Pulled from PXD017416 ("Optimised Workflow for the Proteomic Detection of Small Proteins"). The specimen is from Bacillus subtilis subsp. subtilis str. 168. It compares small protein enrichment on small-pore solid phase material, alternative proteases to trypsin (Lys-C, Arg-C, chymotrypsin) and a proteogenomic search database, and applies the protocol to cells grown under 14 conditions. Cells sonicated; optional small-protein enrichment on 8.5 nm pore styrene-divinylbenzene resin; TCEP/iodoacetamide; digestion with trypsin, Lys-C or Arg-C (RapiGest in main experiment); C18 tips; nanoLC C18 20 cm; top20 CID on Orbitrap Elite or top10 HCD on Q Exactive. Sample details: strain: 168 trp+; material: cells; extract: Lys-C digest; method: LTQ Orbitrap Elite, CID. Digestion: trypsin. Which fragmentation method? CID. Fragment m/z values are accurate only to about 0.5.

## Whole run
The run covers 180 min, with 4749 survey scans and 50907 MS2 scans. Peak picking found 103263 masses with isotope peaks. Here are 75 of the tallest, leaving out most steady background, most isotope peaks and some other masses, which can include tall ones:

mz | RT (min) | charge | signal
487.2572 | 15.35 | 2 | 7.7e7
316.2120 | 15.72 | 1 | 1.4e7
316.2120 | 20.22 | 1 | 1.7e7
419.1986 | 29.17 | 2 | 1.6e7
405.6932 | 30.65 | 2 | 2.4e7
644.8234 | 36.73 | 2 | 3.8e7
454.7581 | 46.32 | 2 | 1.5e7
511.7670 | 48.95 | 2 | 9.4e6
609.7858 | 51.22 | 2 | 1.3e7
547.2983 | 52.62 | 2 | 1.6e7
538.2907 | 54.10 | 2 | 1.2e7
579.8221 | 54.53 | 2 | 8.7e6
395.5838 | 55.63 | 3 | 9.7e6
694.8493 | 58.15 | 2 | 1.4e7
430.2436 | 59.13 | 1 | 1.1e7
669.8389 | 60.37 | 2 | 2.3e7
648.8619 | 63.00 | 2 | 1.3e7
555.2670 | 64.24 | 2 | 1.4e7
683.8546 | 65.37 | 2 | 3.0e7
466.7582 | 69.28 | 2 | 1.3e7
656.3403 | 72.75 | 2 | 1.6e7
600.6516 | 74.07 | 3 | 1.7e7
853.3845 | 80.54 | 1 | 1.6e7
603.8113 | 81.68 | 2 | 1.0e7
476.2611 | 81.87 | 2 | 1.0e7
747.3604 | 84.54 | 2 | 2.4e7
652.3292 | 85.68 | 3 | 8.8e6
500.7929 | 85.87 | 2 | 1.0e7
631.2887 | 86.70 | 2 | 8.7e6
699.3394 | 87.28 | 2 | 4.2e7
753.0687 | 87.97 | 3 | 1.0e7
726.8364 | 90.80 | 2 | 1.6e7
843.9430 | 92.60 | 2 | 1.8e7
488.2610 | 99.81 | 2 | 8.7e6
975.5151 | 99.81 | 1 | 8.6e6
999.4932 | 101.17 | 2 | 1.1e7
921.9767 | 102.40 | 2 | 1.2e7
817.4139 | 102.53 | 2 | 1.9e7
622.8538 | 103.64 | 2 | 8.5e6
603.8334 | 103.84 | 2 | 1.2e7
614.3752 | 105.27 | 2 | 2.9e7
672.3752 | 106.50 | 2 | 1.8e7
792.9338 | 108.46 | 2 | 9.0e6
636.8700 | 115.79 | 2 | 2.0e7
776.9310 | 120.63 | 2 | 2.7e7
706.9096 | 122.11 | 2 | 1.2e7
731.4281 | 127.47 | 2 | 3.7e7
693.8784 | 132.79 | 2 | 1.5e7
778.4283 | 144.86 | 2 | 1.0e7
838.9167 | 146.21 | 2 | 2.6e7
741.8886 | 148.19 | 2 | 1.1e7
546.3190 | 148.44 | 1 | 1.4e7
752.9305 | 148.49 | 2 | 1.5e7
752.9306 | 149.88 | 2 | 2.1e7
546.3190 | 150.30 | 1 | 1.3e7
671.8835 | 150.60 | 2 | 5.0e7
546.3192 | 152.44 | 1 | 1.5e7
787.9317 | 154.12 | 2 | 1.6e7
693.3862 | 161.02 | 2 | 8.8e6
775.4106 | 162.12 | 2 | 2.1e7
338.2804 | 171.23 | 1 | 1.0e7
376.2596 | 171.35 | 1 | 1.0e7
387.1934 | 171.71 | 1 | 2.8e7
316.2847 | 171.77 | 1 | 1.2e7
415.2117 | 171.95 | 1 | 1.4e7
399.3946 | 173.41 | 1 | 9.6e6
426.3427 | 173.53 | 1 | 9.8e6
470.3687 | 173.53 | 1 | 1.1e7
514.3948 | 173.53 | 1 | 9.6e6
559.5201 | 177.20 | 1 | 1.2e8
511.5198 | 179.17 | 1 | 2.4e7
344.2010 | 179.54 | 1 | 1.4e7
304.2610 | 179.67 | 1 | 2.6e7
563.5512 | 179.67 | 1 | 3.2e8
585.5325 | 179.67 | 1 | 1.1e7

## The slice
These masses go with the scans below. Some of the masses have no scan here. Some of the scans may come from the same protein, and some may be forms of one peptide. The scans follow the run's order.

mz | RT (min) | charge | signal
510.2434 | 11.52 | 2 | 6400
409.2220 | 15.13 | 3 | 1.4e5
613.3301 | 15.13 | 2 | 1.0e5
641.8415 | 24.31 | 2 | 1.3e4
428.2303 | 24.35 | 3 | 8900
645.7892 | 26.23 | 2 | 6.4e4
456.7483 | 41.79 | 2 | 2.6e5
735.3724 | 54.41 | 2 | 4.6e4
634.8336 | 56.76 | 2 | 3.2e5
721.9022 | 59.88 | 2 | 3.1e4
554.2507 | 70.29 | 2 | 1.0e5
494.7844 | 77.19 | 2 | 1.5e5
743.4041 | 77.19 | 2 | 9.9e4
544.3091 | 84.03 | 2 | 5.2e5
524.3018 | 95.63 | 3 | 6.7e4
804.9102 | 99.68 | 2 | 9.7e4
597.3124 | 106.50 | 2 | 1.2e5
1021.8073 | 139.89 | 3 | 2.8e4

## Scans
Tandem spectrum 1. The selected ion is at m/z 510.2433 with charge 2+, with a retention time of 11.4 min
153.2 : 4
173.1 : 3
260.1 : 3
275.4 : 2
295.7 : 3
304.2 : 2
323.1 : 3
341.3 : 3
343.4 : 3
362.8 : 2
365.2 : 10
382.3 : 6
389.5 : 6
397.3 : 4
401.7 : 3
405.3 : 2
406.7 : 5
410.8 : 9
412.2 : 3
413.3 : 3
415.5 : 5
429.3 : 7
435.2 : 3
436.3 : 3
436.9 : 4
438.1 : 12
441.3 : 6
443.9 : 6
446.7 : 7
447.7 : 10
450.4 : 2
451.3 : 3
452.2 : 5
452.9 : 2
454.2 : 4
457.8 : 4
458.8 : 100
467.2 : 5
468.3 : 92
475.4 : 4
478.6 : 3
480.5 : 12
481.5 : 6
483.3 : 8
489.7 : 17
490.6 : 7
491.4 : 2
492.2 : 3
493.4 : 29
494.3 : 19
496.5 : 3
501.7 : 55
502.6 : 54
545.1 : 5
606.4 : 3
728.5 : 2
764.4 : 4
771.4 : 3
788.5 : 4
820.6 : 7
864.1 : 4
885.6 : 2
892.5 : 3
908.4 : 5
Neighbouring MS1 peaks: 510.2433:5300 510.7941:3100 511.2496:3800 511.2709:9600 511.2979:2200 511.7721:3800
Call: not identified

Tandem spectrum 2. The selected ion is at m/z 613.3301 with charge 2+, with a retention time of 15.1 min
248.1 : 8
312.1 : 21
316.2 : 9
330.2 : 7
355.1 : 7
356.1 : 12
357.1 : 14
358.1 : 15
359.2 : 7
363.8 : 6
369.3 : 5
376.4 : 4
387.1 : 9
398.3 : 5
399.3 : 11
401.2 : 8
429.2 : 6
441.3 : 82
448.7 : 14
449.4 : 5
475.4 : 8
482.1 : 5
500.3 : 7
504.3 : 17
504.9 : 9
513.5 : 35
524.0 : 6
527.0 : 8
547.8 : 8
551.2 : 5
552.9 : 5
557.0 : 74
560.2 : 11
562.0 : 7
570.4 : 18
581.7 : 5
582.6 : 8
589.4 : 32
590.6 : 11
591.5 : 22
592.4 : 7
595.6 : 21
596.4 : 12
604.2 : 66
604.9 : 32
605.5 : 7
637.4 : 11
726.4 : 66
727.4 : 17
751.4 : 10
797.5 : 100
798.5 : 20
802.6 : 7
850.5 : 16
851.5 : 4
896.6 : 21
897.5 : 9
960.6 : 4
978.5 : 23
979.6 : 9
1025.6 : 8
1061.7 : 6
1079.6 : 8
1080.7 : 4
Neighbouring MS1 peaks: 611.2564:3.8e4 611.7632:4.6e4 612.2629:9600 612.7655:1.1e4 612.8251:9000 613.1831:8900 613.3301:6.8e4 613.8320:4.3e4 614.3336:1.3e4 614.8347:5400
Call: ISEVAHNVQTK (0.99)
From: Uncharacterized protein YloU (yloU, O34318)
Identified fragments: y2 248.1 | b3-H2O 312.1 | b3 330.2 | y6²⁺ 363.8 | y7²⁺ 399.3 | a4 401.2 | b4 429.2 | y8²⁺ 448.7 | y4 475.4 | b5 500.3 | y9²⁺ 513.5 | y10²⁺ 557.0 | y5 589.4 | precursor-H2O²⁺ 604.2 | b6 637.4 | y6 726.4 | y6 iso1 727.4 | b7 751.4 | y7 797.5 | y7 iso1 798.5 | b8 850.5 | b8 iso1 851.5 | y8 896.6 | y8 iso1 897.5 | b9-H2O 960.6 | b9 978.5 | b9 iso1 979.6 | y9 1025.6 | b10 1079.6 | b10 iso1 1080.7

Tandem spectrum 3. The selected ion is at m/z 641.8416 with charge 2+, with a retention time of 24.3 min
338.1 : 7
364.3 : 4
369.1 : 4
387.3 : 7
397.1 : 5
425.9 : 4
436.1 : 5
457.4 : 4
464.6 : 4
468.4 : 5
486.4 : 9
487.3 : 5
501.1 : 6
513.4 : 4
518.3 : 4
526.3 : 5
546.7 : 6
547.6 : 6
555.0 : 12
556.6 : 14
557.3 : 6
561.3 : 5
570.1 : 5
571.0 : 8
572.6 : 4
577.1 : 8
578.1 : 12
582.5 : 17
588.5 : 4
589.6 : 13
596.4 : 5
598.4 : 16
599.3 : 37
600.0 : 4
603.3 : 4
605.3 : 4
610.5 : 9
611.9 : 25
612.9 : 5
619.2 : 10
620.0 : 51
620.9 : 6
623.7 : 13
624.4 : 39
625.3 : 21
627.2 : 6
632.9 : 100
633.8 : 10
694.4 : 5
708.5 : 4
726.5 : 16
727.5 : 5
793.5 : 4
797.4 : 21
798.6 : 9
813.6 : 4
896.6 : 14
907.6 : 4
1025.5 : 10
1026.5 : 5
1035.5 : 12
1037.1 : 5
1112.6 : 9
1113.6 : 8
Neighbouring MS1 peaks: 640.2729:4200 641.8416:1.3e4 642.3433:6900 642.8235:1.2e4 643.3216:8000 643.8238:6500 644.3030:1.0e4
Compared with scan 2, this peptide measures about 57.02 Da heavier. The peaks in common include scan 2's y5, y6, y7, y8, y9 and y9²⁺. Moved by the same mass: scan 2's b3 to 387.3, b4 to 486.4, b5 to 557.3, b6 to 694.4, b8 to 907.6.
Call: [Carbamidomethyl]-ISEVAHNVQTK (0.85)
From: Uncharacterized protein YloU (yloU, O34318)
Identified fragments: b3-H2O 369.1 | b3 387.3 | y4-H2O 457.4 | b4-H2O 468.4 | b4 486.4 | y9²⁺ 513.4 | b5 557.3 | y5 589.6 | precursor-H2O²⁺ 632.9 | b6 694.4 | y6-H2O 708.5 | y6 726.5 | y6 iso1 727.5 | y7 797.4 | y7 iso1 798.6 | y8 896.6 | b8 907.6 | y9 1025.5 | y9 iso1 1026.5 | b9 1035.5 | y10 1112.6 | y10 iso1 1113.6

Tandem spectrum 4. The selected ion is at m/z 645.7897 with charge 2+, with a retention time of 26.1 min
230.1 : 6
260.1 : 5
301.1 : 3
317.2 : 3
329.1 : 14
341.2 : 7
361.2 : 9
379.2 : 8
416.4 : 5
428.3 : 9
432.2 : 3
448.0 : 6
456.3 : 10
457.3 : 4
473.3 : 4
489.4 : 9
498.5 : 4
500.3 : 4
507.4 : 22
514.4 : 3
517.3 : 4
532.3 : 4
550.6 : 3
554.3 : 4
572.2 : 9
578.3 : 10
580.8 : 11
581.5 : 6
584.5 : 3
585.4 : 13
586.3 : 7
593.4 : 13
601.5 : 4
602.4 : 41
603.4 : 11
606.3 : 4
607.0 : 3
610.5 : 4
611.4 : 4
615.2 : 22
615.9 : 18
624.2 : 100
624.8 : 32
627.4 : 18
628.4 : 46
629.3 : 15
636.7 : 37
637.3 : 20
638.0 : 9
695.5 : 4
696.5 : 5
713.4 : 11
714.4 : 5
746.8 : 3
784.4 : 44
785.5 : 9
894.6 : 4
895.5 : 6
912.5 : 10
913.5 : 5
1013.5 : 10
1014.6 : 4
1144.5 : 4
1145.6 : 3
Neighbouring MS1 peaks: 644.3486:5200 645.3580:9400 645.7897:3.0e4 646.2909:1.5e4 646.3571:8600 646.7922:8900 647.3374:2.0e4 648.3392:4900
Call: [Carbamyl]-SFTQAQEDGHK (0.90)
From: Ketol-acid reductoisomerase (NADP(+)) (ilvC, P37253)
Identified fragments: b2-H2O 260.1 | y3 341.2 | b3-H2O 361.2 | b3 379.2 | y4 456.3 | b4-H2O 489.4 | b4 or y9²⁺ 507.4 | b5 578.3 | y10²⁺ 580.8 | y5 585.4 | y5 iso1 586.3 | precursor-H2O²⁺ 636.7 | y6-H2O 695.5 | y6-NH3 696.5 | y6 713.4 | y6 iso1 714.4 | y7 784.4 | y7 iso1 785.5 | y8-NH3 895.5 | y8 912.5 | y8 iso1 913.5 | y9 1013.5 | y9 iso1 1014.6 | b10 1144.5 | b10 iso1 1145.6

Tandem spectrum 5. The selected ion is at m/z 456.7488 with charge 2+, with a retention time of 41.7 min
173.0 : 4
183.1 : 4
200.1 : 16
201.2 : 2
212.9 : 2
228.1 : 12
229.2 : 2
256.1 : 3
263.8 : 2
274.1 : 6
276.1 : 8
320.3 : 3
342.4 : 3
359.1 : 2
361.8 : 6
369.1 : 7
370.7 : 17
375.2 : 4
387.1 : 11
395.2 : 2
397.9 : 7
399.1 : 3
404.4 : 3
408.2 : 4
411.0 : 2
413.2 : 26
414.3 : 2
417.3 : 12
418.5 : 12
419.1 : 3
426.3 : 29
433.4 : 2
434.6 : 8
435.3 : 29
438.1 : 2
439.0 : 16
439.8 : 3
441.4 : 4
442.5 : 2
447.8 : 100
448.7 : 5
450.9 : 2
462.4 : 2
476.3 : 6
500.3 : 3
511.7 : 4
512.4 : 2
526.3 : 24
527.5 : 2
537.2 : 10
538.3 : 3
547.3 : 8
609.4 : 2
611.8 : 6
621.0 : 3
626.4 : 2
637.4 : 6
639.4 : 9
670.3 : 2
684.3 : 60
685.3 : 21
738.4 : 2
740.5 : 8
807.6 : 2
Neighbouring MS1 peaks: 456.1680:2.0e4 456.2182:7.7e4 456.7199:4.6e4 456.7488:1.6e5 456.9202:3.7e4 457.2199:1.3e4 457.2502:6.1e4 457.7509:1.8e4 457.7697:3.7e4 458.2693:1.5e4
Call: [Carbamyl]-ETLLHTR (0.85)
From: Uncharacterized protein YsmA (ysmA, P11469)
Identified fragments: b1 173.0 | b2-H2O 256.1 | b2 274.1 | y2 276.1 | y5²⁺ 320.3 | a3 359.1 | b3-H2O 369.1 | y6²⁺ 370.7 | b3 387.1 | y3-H2O 395.2 | y3 413.2 | y3 iso1 414.3 | precursor-H2O²⁺ 447.8 | b4 500.3 | y4 526.3 | y4 iso1 527.5 | b5 637.4 | y5 639.4 | b6 738.4 | y6 740.5

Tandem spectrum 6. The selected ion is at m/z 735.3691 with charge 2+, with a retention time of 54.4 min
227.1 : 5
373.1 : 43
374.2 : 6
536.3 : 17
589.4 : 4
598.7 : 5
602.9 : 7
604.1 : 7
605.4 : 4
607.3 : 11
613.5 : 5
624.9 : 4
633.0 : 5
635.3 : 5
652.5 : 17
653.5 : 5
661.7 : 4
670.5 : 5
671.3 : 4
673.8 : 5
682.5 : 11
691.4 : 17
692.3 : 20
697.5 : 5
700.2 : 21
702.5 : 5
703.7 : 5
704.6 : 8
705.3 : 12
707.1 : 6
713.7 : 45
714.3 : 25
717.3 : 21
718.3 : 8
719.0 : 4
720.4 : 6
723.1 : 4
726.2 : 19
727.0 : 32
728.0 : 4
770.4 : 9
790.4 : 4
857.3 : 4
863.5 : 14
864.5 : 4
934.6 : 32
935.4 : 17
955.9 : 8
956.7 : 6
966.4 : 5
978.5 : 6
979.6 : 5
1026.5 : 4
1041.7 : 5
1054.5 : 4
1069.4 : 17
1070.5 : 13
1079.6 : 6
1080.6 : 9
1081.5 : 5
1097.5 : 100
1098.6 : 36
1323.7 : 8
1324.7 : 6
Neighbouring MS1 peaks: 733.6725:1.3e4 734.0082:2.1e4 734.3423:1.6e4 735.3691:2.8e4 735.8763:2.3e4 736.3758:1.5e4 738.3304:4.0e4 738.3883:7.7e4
Call: [Carbamyl]-SIRNSVYAYPEK (0.75)
From: Uncharacterized ATPase YjoB (yjoB, O34703), if the peptide is right
Identified fragments: b2-NH3 227.1 | y3 373.1 | y3 iso1 374.2 | y4 536.3 | y5 607.3 | y11²⁺ 670.5 | b6 700.2 | precursor-H2O²⁺ 726.2 | y6 770.4 | b7 863.5 | b7 iso1 864.5 | b8 934.6 | b8 iso1 935.4 | a9 1069.4 | y9 1070.5 | b9-H2O 1079.6 | b9-NH3 1080.6 | b9-NH3 iso1 1081.5 | b9 1097.5 | b9 iso1 1098.6 | b11 1323.7 | b11 iso1 1324.7

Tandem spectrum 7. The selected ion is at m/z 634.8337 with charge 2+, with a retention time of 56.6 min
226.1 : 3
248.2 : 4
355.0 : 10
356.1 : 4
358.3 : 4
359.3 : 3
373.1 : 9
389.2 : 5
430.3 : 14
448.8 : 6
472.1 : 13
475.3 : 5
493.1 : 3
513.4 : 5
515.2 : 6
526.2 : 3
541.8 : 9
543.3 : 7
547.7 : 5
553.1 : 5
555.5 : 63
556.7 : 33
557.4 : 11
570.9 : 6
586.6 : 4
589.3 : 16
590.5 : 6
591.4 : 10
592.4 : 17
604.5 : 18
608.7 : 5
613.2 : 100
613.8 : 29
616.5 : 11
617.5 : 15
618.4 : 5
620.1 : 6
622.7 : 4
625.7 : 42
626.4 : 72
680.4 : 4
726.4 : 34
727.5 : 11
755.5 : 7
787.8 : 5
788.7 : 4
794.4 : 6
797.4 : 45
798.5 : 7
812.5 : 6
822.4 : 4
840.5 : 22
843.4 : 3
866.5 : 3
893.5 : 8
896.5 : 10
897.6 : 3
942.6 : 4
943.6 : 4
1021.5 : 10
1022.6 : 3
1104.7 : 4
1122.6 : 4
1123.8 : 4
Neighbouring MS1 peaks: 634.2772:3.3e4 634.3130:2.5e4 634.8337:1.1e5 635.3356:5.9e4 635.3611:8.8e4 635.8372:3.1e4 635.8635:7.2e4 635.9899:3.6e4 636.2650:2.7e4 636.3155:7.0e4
Relative to scan 3, this peptide measures about 14.02 Da lighter. Shared peaks include scan 3's y5, y6, y7, y8 and y9²⁺. Shifted by that mass: scan 3's b3 to 373.1, b4 to 472.1, b5 to 543.3, b6 to 680.4, b8 to 893.5.
Call: [Carbamyl]-ISEVAHNVQTK (0.85)
From: Uncharacterized protein YloU (yloU, O34318)
Identified fragments: b2-H2O 226.1 | y2 248.2 | y3-H2O 358.3 | b3 373.1 | y8²⁺ 448.8 | b4 472.1 | y4 475.3 | y9²⁺ 513.4 | b5 543.3 | y5 589.3 | y5 iso1 590.5 | precursor-H2O²⁺ 625.7 | b6 680.4 | y6 726.4 | y6 iso1 727.5 | b7 794.4 | y7 797.4 | y7 iso1 798.5 | b8 893.5 | y8 896.5 | y8 iso1 897.6 | b9 1021.5 | b9 iso1 1022.6 | b10-H2O 1104.7 | b10 1122.6

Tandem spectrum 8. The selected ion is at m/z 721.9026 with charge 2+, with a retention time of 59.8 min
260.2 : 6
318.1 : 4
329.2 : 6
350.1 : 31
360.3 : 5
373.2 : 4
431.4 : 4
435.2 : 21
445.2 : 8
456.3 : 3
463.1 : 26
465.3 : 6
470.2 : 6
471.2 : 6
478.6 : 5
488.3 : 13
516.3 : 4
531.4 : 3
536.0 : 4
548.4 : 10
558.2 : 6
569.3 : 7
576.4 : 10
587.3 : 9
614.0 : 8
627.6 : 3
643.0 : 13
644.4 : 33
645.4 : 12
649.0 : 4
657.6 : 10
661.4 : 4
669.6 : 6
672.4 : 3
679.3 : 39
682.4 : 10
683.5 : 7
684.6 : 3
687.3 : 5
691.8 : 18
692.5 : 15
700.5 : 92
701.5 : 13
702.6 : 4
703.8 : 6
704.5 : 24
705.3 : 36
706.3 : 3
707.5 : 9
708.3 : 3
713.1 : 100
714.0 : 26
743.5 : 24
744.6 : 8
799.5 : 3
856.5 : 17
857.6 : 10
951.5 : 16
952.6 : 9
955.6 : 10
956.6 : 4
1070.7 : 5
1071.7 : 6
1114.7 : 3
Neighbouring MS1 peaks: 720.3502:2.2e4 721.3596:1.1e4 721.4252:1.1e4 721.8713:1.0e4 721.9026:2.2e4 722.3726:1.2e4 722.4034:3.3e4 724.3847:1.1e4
Call: ESGVDVIVGVRQGK (0.98)
From: Ketol-acid reductoisomerase (NADP(+)) (ilvC, P37253)
Identified fragments: b4 373.2 | b5-H2O 470.2 | y4 or b5 488.3 | y10²⁺ 536.0 | y11-H2O²⁺ 576.4 | b6 or y5 587.3 | y12²⁺ 614.0 | y6 644.4 | y6 iso1 645.4 | y13²⁺ 657.6 | a7 672.4 | b7-H2O 682.4 | b7 700.5 | b7 iso1 701.5 | precursor-H2O²⁺ 713.1 | y7 743.5 | y7 iso1 744.6 | b8 799.5 | y8 856.5 | y8 iso1 857.6 | b10 or y9 955.6 | y10 1070.7

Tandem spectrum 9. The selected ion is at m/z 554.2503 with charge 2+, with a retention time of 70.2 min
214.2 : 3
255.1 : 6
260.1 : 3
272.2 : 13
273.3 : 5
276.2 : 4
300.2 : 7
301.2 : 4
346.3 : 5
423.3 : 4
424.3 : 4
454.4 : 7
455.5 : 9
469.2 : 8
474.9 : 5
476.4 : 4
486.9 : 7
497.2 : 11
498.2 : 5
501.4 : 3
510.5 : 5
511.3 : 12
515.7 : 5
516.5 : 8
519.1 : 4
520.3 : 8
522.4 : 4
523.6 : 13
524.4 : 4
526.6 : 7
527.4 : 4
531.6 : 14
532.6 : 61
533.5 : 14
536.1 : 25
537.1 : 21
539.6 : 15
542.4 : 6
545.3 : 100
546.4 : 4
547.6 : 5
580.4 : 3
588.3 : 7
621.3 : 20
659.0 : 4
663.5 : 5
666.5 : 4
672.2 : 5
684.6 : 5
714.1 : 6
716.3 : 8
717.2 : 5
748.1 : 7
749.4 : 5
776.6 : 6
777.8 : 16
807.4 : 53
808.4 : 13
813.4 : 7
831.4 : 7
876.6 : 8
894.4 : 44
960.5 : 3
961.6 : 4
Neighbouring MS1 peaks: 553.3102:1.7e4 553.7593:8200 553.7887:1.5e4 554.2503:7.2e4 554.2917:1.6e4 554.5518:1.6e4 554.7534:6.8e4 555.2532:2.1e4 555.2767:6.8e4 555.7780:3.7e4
Call: [Carbamyl]-AVSWTDEEK (0.85)
From: Uncharacterized protein YsmA (ysmA, P11469)
Identified fragments: b2 214.2 | y2 276.2 | b4-H2O 469.2 | y8²⁺ 497.2 | y4 520.3 | precursor-H2O²⁺ 545.3 | b5 588.3 | y5 621.3 | y6 807.4 | y6 iso1 808.4 | y7 894.4

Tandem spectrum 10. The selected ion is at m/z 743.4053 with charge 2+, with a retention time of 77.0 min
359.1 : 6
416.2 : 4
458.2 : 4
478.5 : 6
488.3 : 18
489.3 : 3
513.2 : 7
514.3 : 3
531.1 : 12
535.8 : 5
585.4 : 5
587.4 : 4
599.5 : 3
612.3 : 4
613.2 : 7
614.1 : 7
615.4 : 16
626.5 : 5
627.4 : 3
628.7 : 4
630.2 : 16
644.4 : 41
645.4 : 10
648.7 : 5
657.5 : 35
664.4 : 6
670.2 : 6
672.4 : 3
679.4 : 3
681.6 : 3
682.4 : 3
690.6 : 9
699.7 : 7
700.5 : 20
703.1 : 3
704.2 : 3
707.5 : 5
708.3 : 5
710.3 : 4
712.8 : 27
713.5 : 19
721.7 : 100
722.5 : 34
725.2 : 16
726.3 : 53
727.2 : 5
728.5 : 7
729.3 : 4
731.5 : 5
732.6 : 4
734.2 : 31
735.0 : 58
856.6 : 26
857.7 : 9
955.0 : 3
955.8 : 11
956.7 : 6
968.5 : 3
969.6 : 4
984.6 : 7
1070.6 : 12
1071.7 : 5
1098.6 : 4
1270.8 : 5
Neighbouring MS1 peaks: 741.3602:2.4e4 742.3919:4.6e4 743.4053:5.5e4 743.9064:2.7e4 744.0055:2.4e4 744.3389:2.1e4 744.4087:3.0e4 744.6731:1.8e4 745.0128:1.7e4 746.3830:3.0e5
Relative to scan 8, this peptide measures about 43.01 Da heavier. Shared peaks include scan 8's y6, y8, y10, y10²⁺ and y13²⁺. Shifted by that mass: that scan's b4 to 416.2.
Call: [Carbamyl]-ESGVDVIVGVRQGK (0.85)
From: Ketol-acid reductoisomerase (NADP(+)) (ilvC, P37253)
Identified fragments: b4 416.2 | y4 488.3 | y4 iso1 489.3 | b5-H2O 513.2 | b5-H2O iso1 514.3 | b5 531.1 | y10²⁺ 535.8 | y11²⁺ 585.4 | y5 587.4 | b6-H2O 612.3 | b6 630.2 | y6 644.4 | y6 iso1 645.4 | y13²⁺ 657.5 | b7-H2O 725.2 | precursor-H2O²⁺ 734.2 | y8 856.6 | y8 iso1 857.7 | y9 955.8 | y9 iso1 956.7 | y10 1070.6 | y10 iso1 1071.7

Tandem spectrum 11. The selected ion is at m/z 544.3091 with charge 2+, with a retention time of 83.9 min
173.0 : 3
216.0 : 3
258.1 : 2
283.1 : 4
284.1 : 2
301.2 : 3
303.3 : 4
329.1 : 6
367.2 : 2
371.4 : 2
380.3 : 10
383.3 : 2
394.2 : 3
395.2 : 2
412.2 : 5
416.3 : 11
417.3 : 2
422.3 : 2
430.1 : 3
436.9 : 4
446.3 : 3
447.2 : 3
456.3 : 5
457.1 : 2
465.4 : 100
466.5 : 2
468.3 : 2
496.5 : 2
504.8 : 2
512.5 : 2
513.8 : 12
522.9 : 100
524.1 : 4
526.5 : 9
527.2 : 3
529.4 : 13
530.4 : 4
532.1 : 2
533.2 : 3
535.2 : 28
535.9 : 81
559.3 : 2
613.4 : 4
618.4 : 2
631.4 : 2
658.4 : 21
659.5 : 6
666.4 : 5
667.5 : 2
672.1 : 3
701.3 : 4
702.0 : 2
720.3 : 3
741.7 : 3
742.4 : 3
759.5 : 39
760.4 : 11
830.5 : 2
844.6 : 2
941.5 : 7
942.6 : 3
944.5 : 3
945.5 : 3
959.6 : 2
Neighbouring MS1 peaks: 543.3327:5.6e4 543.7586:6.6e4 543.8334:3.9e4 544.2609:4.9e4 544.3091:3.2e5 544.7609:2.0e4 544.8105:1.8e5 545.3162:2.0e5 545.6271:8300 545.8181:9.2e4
Call: [Carbamyl]-DGLTEILRK (0.85)
From: Uncharacterized protein YloU (yloU, O34318)
Identified fragments: b2 216.0 | a3 301.2 | y2 303.3 | b3 329.1 | y6²⁺ 380.3 | b4-H2O 412.2 | y3 416.3 | y3 iso1 417.3 | b4 430.1 | y7²⁺ 436.9 | y8²⁺ 465.4 | y4 529.4 | y4 iso1 530.4 | precursor-H2O²⁺ 535.2 | b5 559.3 | y5 658.4 | y5 iso1 659.5 | y6 759.5 | y6 iso1 760.4 | b8 941.5 | b8 iso1 942.6

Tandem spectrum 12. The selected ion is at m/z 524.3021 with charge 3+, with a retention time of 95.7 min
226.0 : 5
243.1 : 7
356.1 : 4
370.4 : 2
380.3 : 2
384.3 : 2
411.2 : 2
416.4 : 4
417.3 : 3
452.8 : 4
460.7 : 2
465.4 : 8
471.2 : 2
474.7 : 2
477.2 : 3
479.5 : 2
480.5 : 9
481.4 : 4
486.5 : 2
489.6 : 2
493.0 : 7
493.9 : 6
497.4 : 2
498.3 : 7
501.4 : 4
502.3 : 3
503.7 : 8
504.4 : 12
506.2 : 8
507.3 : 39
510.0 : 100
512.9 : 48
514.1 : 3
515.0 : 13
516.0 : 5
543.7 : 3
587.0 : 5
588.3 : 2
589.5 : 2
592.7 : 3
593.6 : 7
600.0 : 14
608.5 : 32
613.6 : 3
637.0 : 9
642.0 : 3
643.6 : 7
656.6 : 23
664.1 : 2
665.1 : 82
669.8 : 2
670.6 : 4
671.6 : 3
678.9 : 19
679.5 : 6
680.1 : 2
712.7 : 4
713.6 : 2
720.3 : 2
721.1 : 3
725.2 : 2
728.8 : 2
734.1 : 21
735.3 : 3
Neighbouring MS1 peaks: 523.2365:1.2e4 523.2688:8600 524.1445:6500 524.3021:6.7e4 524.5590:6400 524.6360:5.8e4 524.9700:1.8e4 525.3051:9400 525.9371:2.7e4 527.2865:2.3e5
Call: NQIK[Carbamyl]DGLTEILRK (0.85)
From: Uncharacterized protein YloU (yloU, O34318)
Identified fragments: b2 243.1 | b3 356.1 | y3 416.4 | y8²⁺ 465.4 | y12-H2O³⁺ 480.5 | b9-H2O²⁺ 512.9 | y10²⁺ 608.5 | y11²⁺ 665.1

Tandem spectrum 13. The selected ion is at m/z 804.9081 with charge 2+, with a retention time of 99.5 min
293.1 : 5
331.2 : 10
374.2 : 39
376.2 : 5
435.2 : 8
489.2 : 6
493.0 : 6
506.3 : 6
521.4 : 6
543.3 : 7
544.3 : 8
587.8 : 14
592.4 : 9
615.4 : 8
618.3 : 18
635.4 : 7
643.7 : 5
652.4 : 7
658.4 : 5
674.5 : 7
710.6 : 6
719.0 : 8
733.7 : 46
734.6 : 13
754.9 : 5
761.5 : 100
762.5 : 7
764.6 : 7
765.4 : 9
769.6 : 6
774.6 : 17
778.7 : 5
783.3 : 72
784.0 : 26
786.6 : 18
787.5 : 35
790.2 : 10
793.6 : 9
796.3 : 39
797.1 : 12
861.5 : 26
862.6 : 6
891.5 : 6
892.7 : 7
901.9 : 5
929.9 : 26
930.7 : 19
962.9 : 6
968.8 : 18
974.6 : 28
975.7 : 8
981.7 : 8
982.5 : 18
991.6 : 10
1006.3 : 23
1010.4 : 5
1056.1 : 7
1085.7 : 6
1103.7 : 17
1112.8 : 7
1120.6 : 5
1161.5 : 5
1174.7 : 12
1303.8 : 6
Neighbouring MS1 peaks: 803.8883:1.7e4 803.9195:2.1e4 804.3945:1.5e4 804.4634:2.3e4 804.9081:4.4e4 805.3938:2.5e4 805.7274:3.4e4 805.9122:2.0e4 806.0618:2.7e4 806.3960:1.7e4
Call: [Carbamyl]-VYEAEIKDELTAGK (0.80)
From: Ketol-acid reductoisomerase (NADP(+)) (ilvC, P37253), if the peptide is right
Identified fragments: y4 376.2 | b3 435.2 | b4 506.3 | y11²⁺ 587.8 | y6 618.3 | b5 635.4 | y12²⁺ 652.4 | y7 or y13²⁺ 733.7 | precursor-H2O²⁺ 796.3 | y8 861.5 | y8 iso1 862.6 | y9 974.6 | y9 iso1 975.7 | b8 991.6 | y10-H2O 1085.7 | y10 1103.7 | b9 1120.6 | y11 1174.7 | y12 1303.8

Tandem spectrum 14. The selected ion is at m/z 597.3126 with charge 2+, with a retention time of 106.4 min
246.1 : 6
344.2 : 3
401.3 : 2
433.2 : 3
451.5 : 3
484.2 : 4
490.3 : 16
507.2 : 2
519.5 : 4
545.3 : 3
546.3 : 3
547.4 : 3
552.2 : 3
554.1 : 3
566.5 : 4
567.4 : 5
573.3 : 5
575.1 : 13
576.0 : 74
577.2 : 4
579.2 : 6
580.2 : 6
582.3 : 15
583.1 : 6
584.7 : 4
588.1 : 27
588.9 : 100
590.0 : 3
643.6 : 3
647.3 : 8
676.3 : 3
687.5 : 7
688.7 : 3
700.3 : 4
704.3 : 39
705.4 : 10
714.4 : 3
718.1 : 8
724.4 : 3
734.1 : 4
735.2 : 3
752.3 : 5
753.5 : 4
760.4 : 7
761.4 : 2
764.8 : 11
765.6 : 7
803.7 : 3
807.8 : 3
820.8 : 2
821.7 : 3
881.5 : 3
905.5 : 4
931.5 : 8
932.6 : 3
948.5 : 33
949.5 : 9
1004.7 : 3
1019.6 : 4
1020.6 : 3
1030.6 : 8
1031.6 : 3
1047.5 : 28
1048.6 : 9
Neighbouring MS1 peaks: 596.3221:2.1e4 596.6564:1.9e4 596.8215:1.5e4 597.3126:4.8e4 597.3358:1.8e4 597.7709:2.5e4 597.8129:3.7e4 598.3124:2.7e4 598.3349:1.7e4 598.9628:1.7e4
Call: [Carbamyl]-LREMMPFVK (0.85)
From: Ketol-acid reductoisomerase (NADP(+)) (ilvC, P37253)
Identified fragments: y2 246.1 | y4 490.3 | a4 545.3 | b4 573.3 | precursor-H2O²⁺ 588.1 | a5 676.3 | b5 704.3 | b5 iso1 705.4 | y6 752.3 | b7-NH3 931.5 | b7-NH3 iso1 932.6 | b7 948.5 | b7 iso1 949.5 | b8-NH3 1030.6 | b8-NH3 iso1 1031.6 | b8 1047.5 | b8 iso1 1048.6

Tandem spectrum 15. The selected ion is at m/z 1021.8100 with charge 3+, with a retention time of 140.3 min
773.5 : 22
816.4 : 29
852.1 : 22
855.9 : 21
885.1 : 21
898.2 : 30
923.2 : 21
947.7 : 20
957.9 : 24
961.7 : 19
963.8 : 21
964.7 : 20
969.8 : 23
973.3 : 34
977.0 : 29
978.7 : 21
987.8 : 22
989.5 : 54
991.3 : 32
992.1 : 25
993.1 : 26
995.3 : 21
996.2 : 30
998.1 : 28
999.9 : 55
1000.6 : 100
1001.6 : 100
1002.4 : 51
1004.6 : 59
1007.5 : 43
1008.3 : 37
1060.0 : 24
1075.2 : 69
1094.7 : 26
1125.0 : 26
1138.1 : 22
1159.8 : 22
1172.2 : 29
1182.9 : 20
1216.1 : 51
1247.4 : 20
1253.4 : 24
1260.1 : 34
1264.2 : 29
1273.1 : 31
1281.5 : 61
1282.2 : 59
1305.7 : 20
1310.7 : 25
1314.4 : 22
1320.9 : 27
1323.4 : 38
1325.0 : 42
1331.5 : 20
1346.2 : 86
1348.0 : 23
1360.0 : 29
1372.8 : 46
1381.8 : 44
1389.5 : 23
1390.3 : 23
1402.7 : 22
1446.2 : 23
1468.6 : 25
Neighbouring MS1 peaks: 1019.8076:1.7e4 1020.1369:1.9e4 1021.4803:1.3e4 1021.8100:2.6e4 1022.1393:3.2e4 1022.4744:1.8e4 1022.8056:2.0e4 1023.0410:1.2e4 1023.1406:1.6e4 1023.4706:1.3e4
Call: unidentified

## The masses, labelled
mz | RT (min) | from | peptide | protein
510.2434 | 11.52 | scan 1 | unlabelled | -
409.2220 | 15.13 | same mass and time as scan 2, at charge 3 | ISEVAHNVQTK | yloU
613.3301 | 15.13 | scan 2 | ISEVAHNVQTK | yloU
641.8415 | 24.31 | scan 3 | [Carbamidomethyl]-ISEVAHNVQTK | yloU
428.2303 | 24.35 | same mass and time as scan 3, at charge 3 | [Carbamidomethyl]-ISEVAHNVQTK | yloU
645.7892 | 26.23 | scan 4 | [Carbamyl]-SFTQAQEDGHK | ilvC
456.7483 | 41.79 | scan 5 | [Carbamyl]-ETLLHTR | ysmA
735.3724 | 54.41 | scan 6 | [Carbamyl]-SIRNSVYAYPEK (uncertain) | yjoB, if the peptide is right
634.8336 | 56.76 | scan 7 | [Carbamyl]-ISEVAHNVQTK | yloU
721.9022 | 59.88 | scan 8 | ESGVDVIVGVRQGK | ilvC
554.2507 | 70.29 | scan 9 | [Carbamyl]-AVSWTDEEK | ysmA
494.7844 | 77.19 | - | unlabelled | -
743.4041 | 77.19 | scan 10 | [Carbamyl]-ESGVDVIVGVRQGK | ilvC
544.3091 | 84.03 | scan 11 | [Carbamyl]-DGLTEILRK | yloU
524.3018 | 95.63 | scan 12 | NQIK[Carbamyl]DGLTEILRK | yloU
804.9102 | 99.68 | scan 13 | [Carbamyl]-VYEAEIKDELTAGK (uncertain) | ilvC, if the peptide is right
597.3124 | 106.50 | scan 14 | [Carbamyl]-LREMMPFVK | ilvC
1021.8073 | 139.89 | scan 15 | unlabelled | -

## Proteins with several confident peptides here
- Scans 2, 3, 7, 11 and 12: 3 peptides of Uncharacterized protein YloU (yloU, O34318). These scans cover residues 40-52 and 82-92 of its 120 residues.
- Scans 4, 8, 10 and 14: 3 peptides of Ketol-acid reductoisomerase (NADP(+)) (ilvC, P37253). These scans cover residues 38-62 and 320-328 of its 342 residues. Scan 13 may belong here too.
- Scans 5 and 9: 2 peptides of Uncharacterized protein YsmA (ysmA, P11469). These scans cover residues 132-147 of its 147 residues.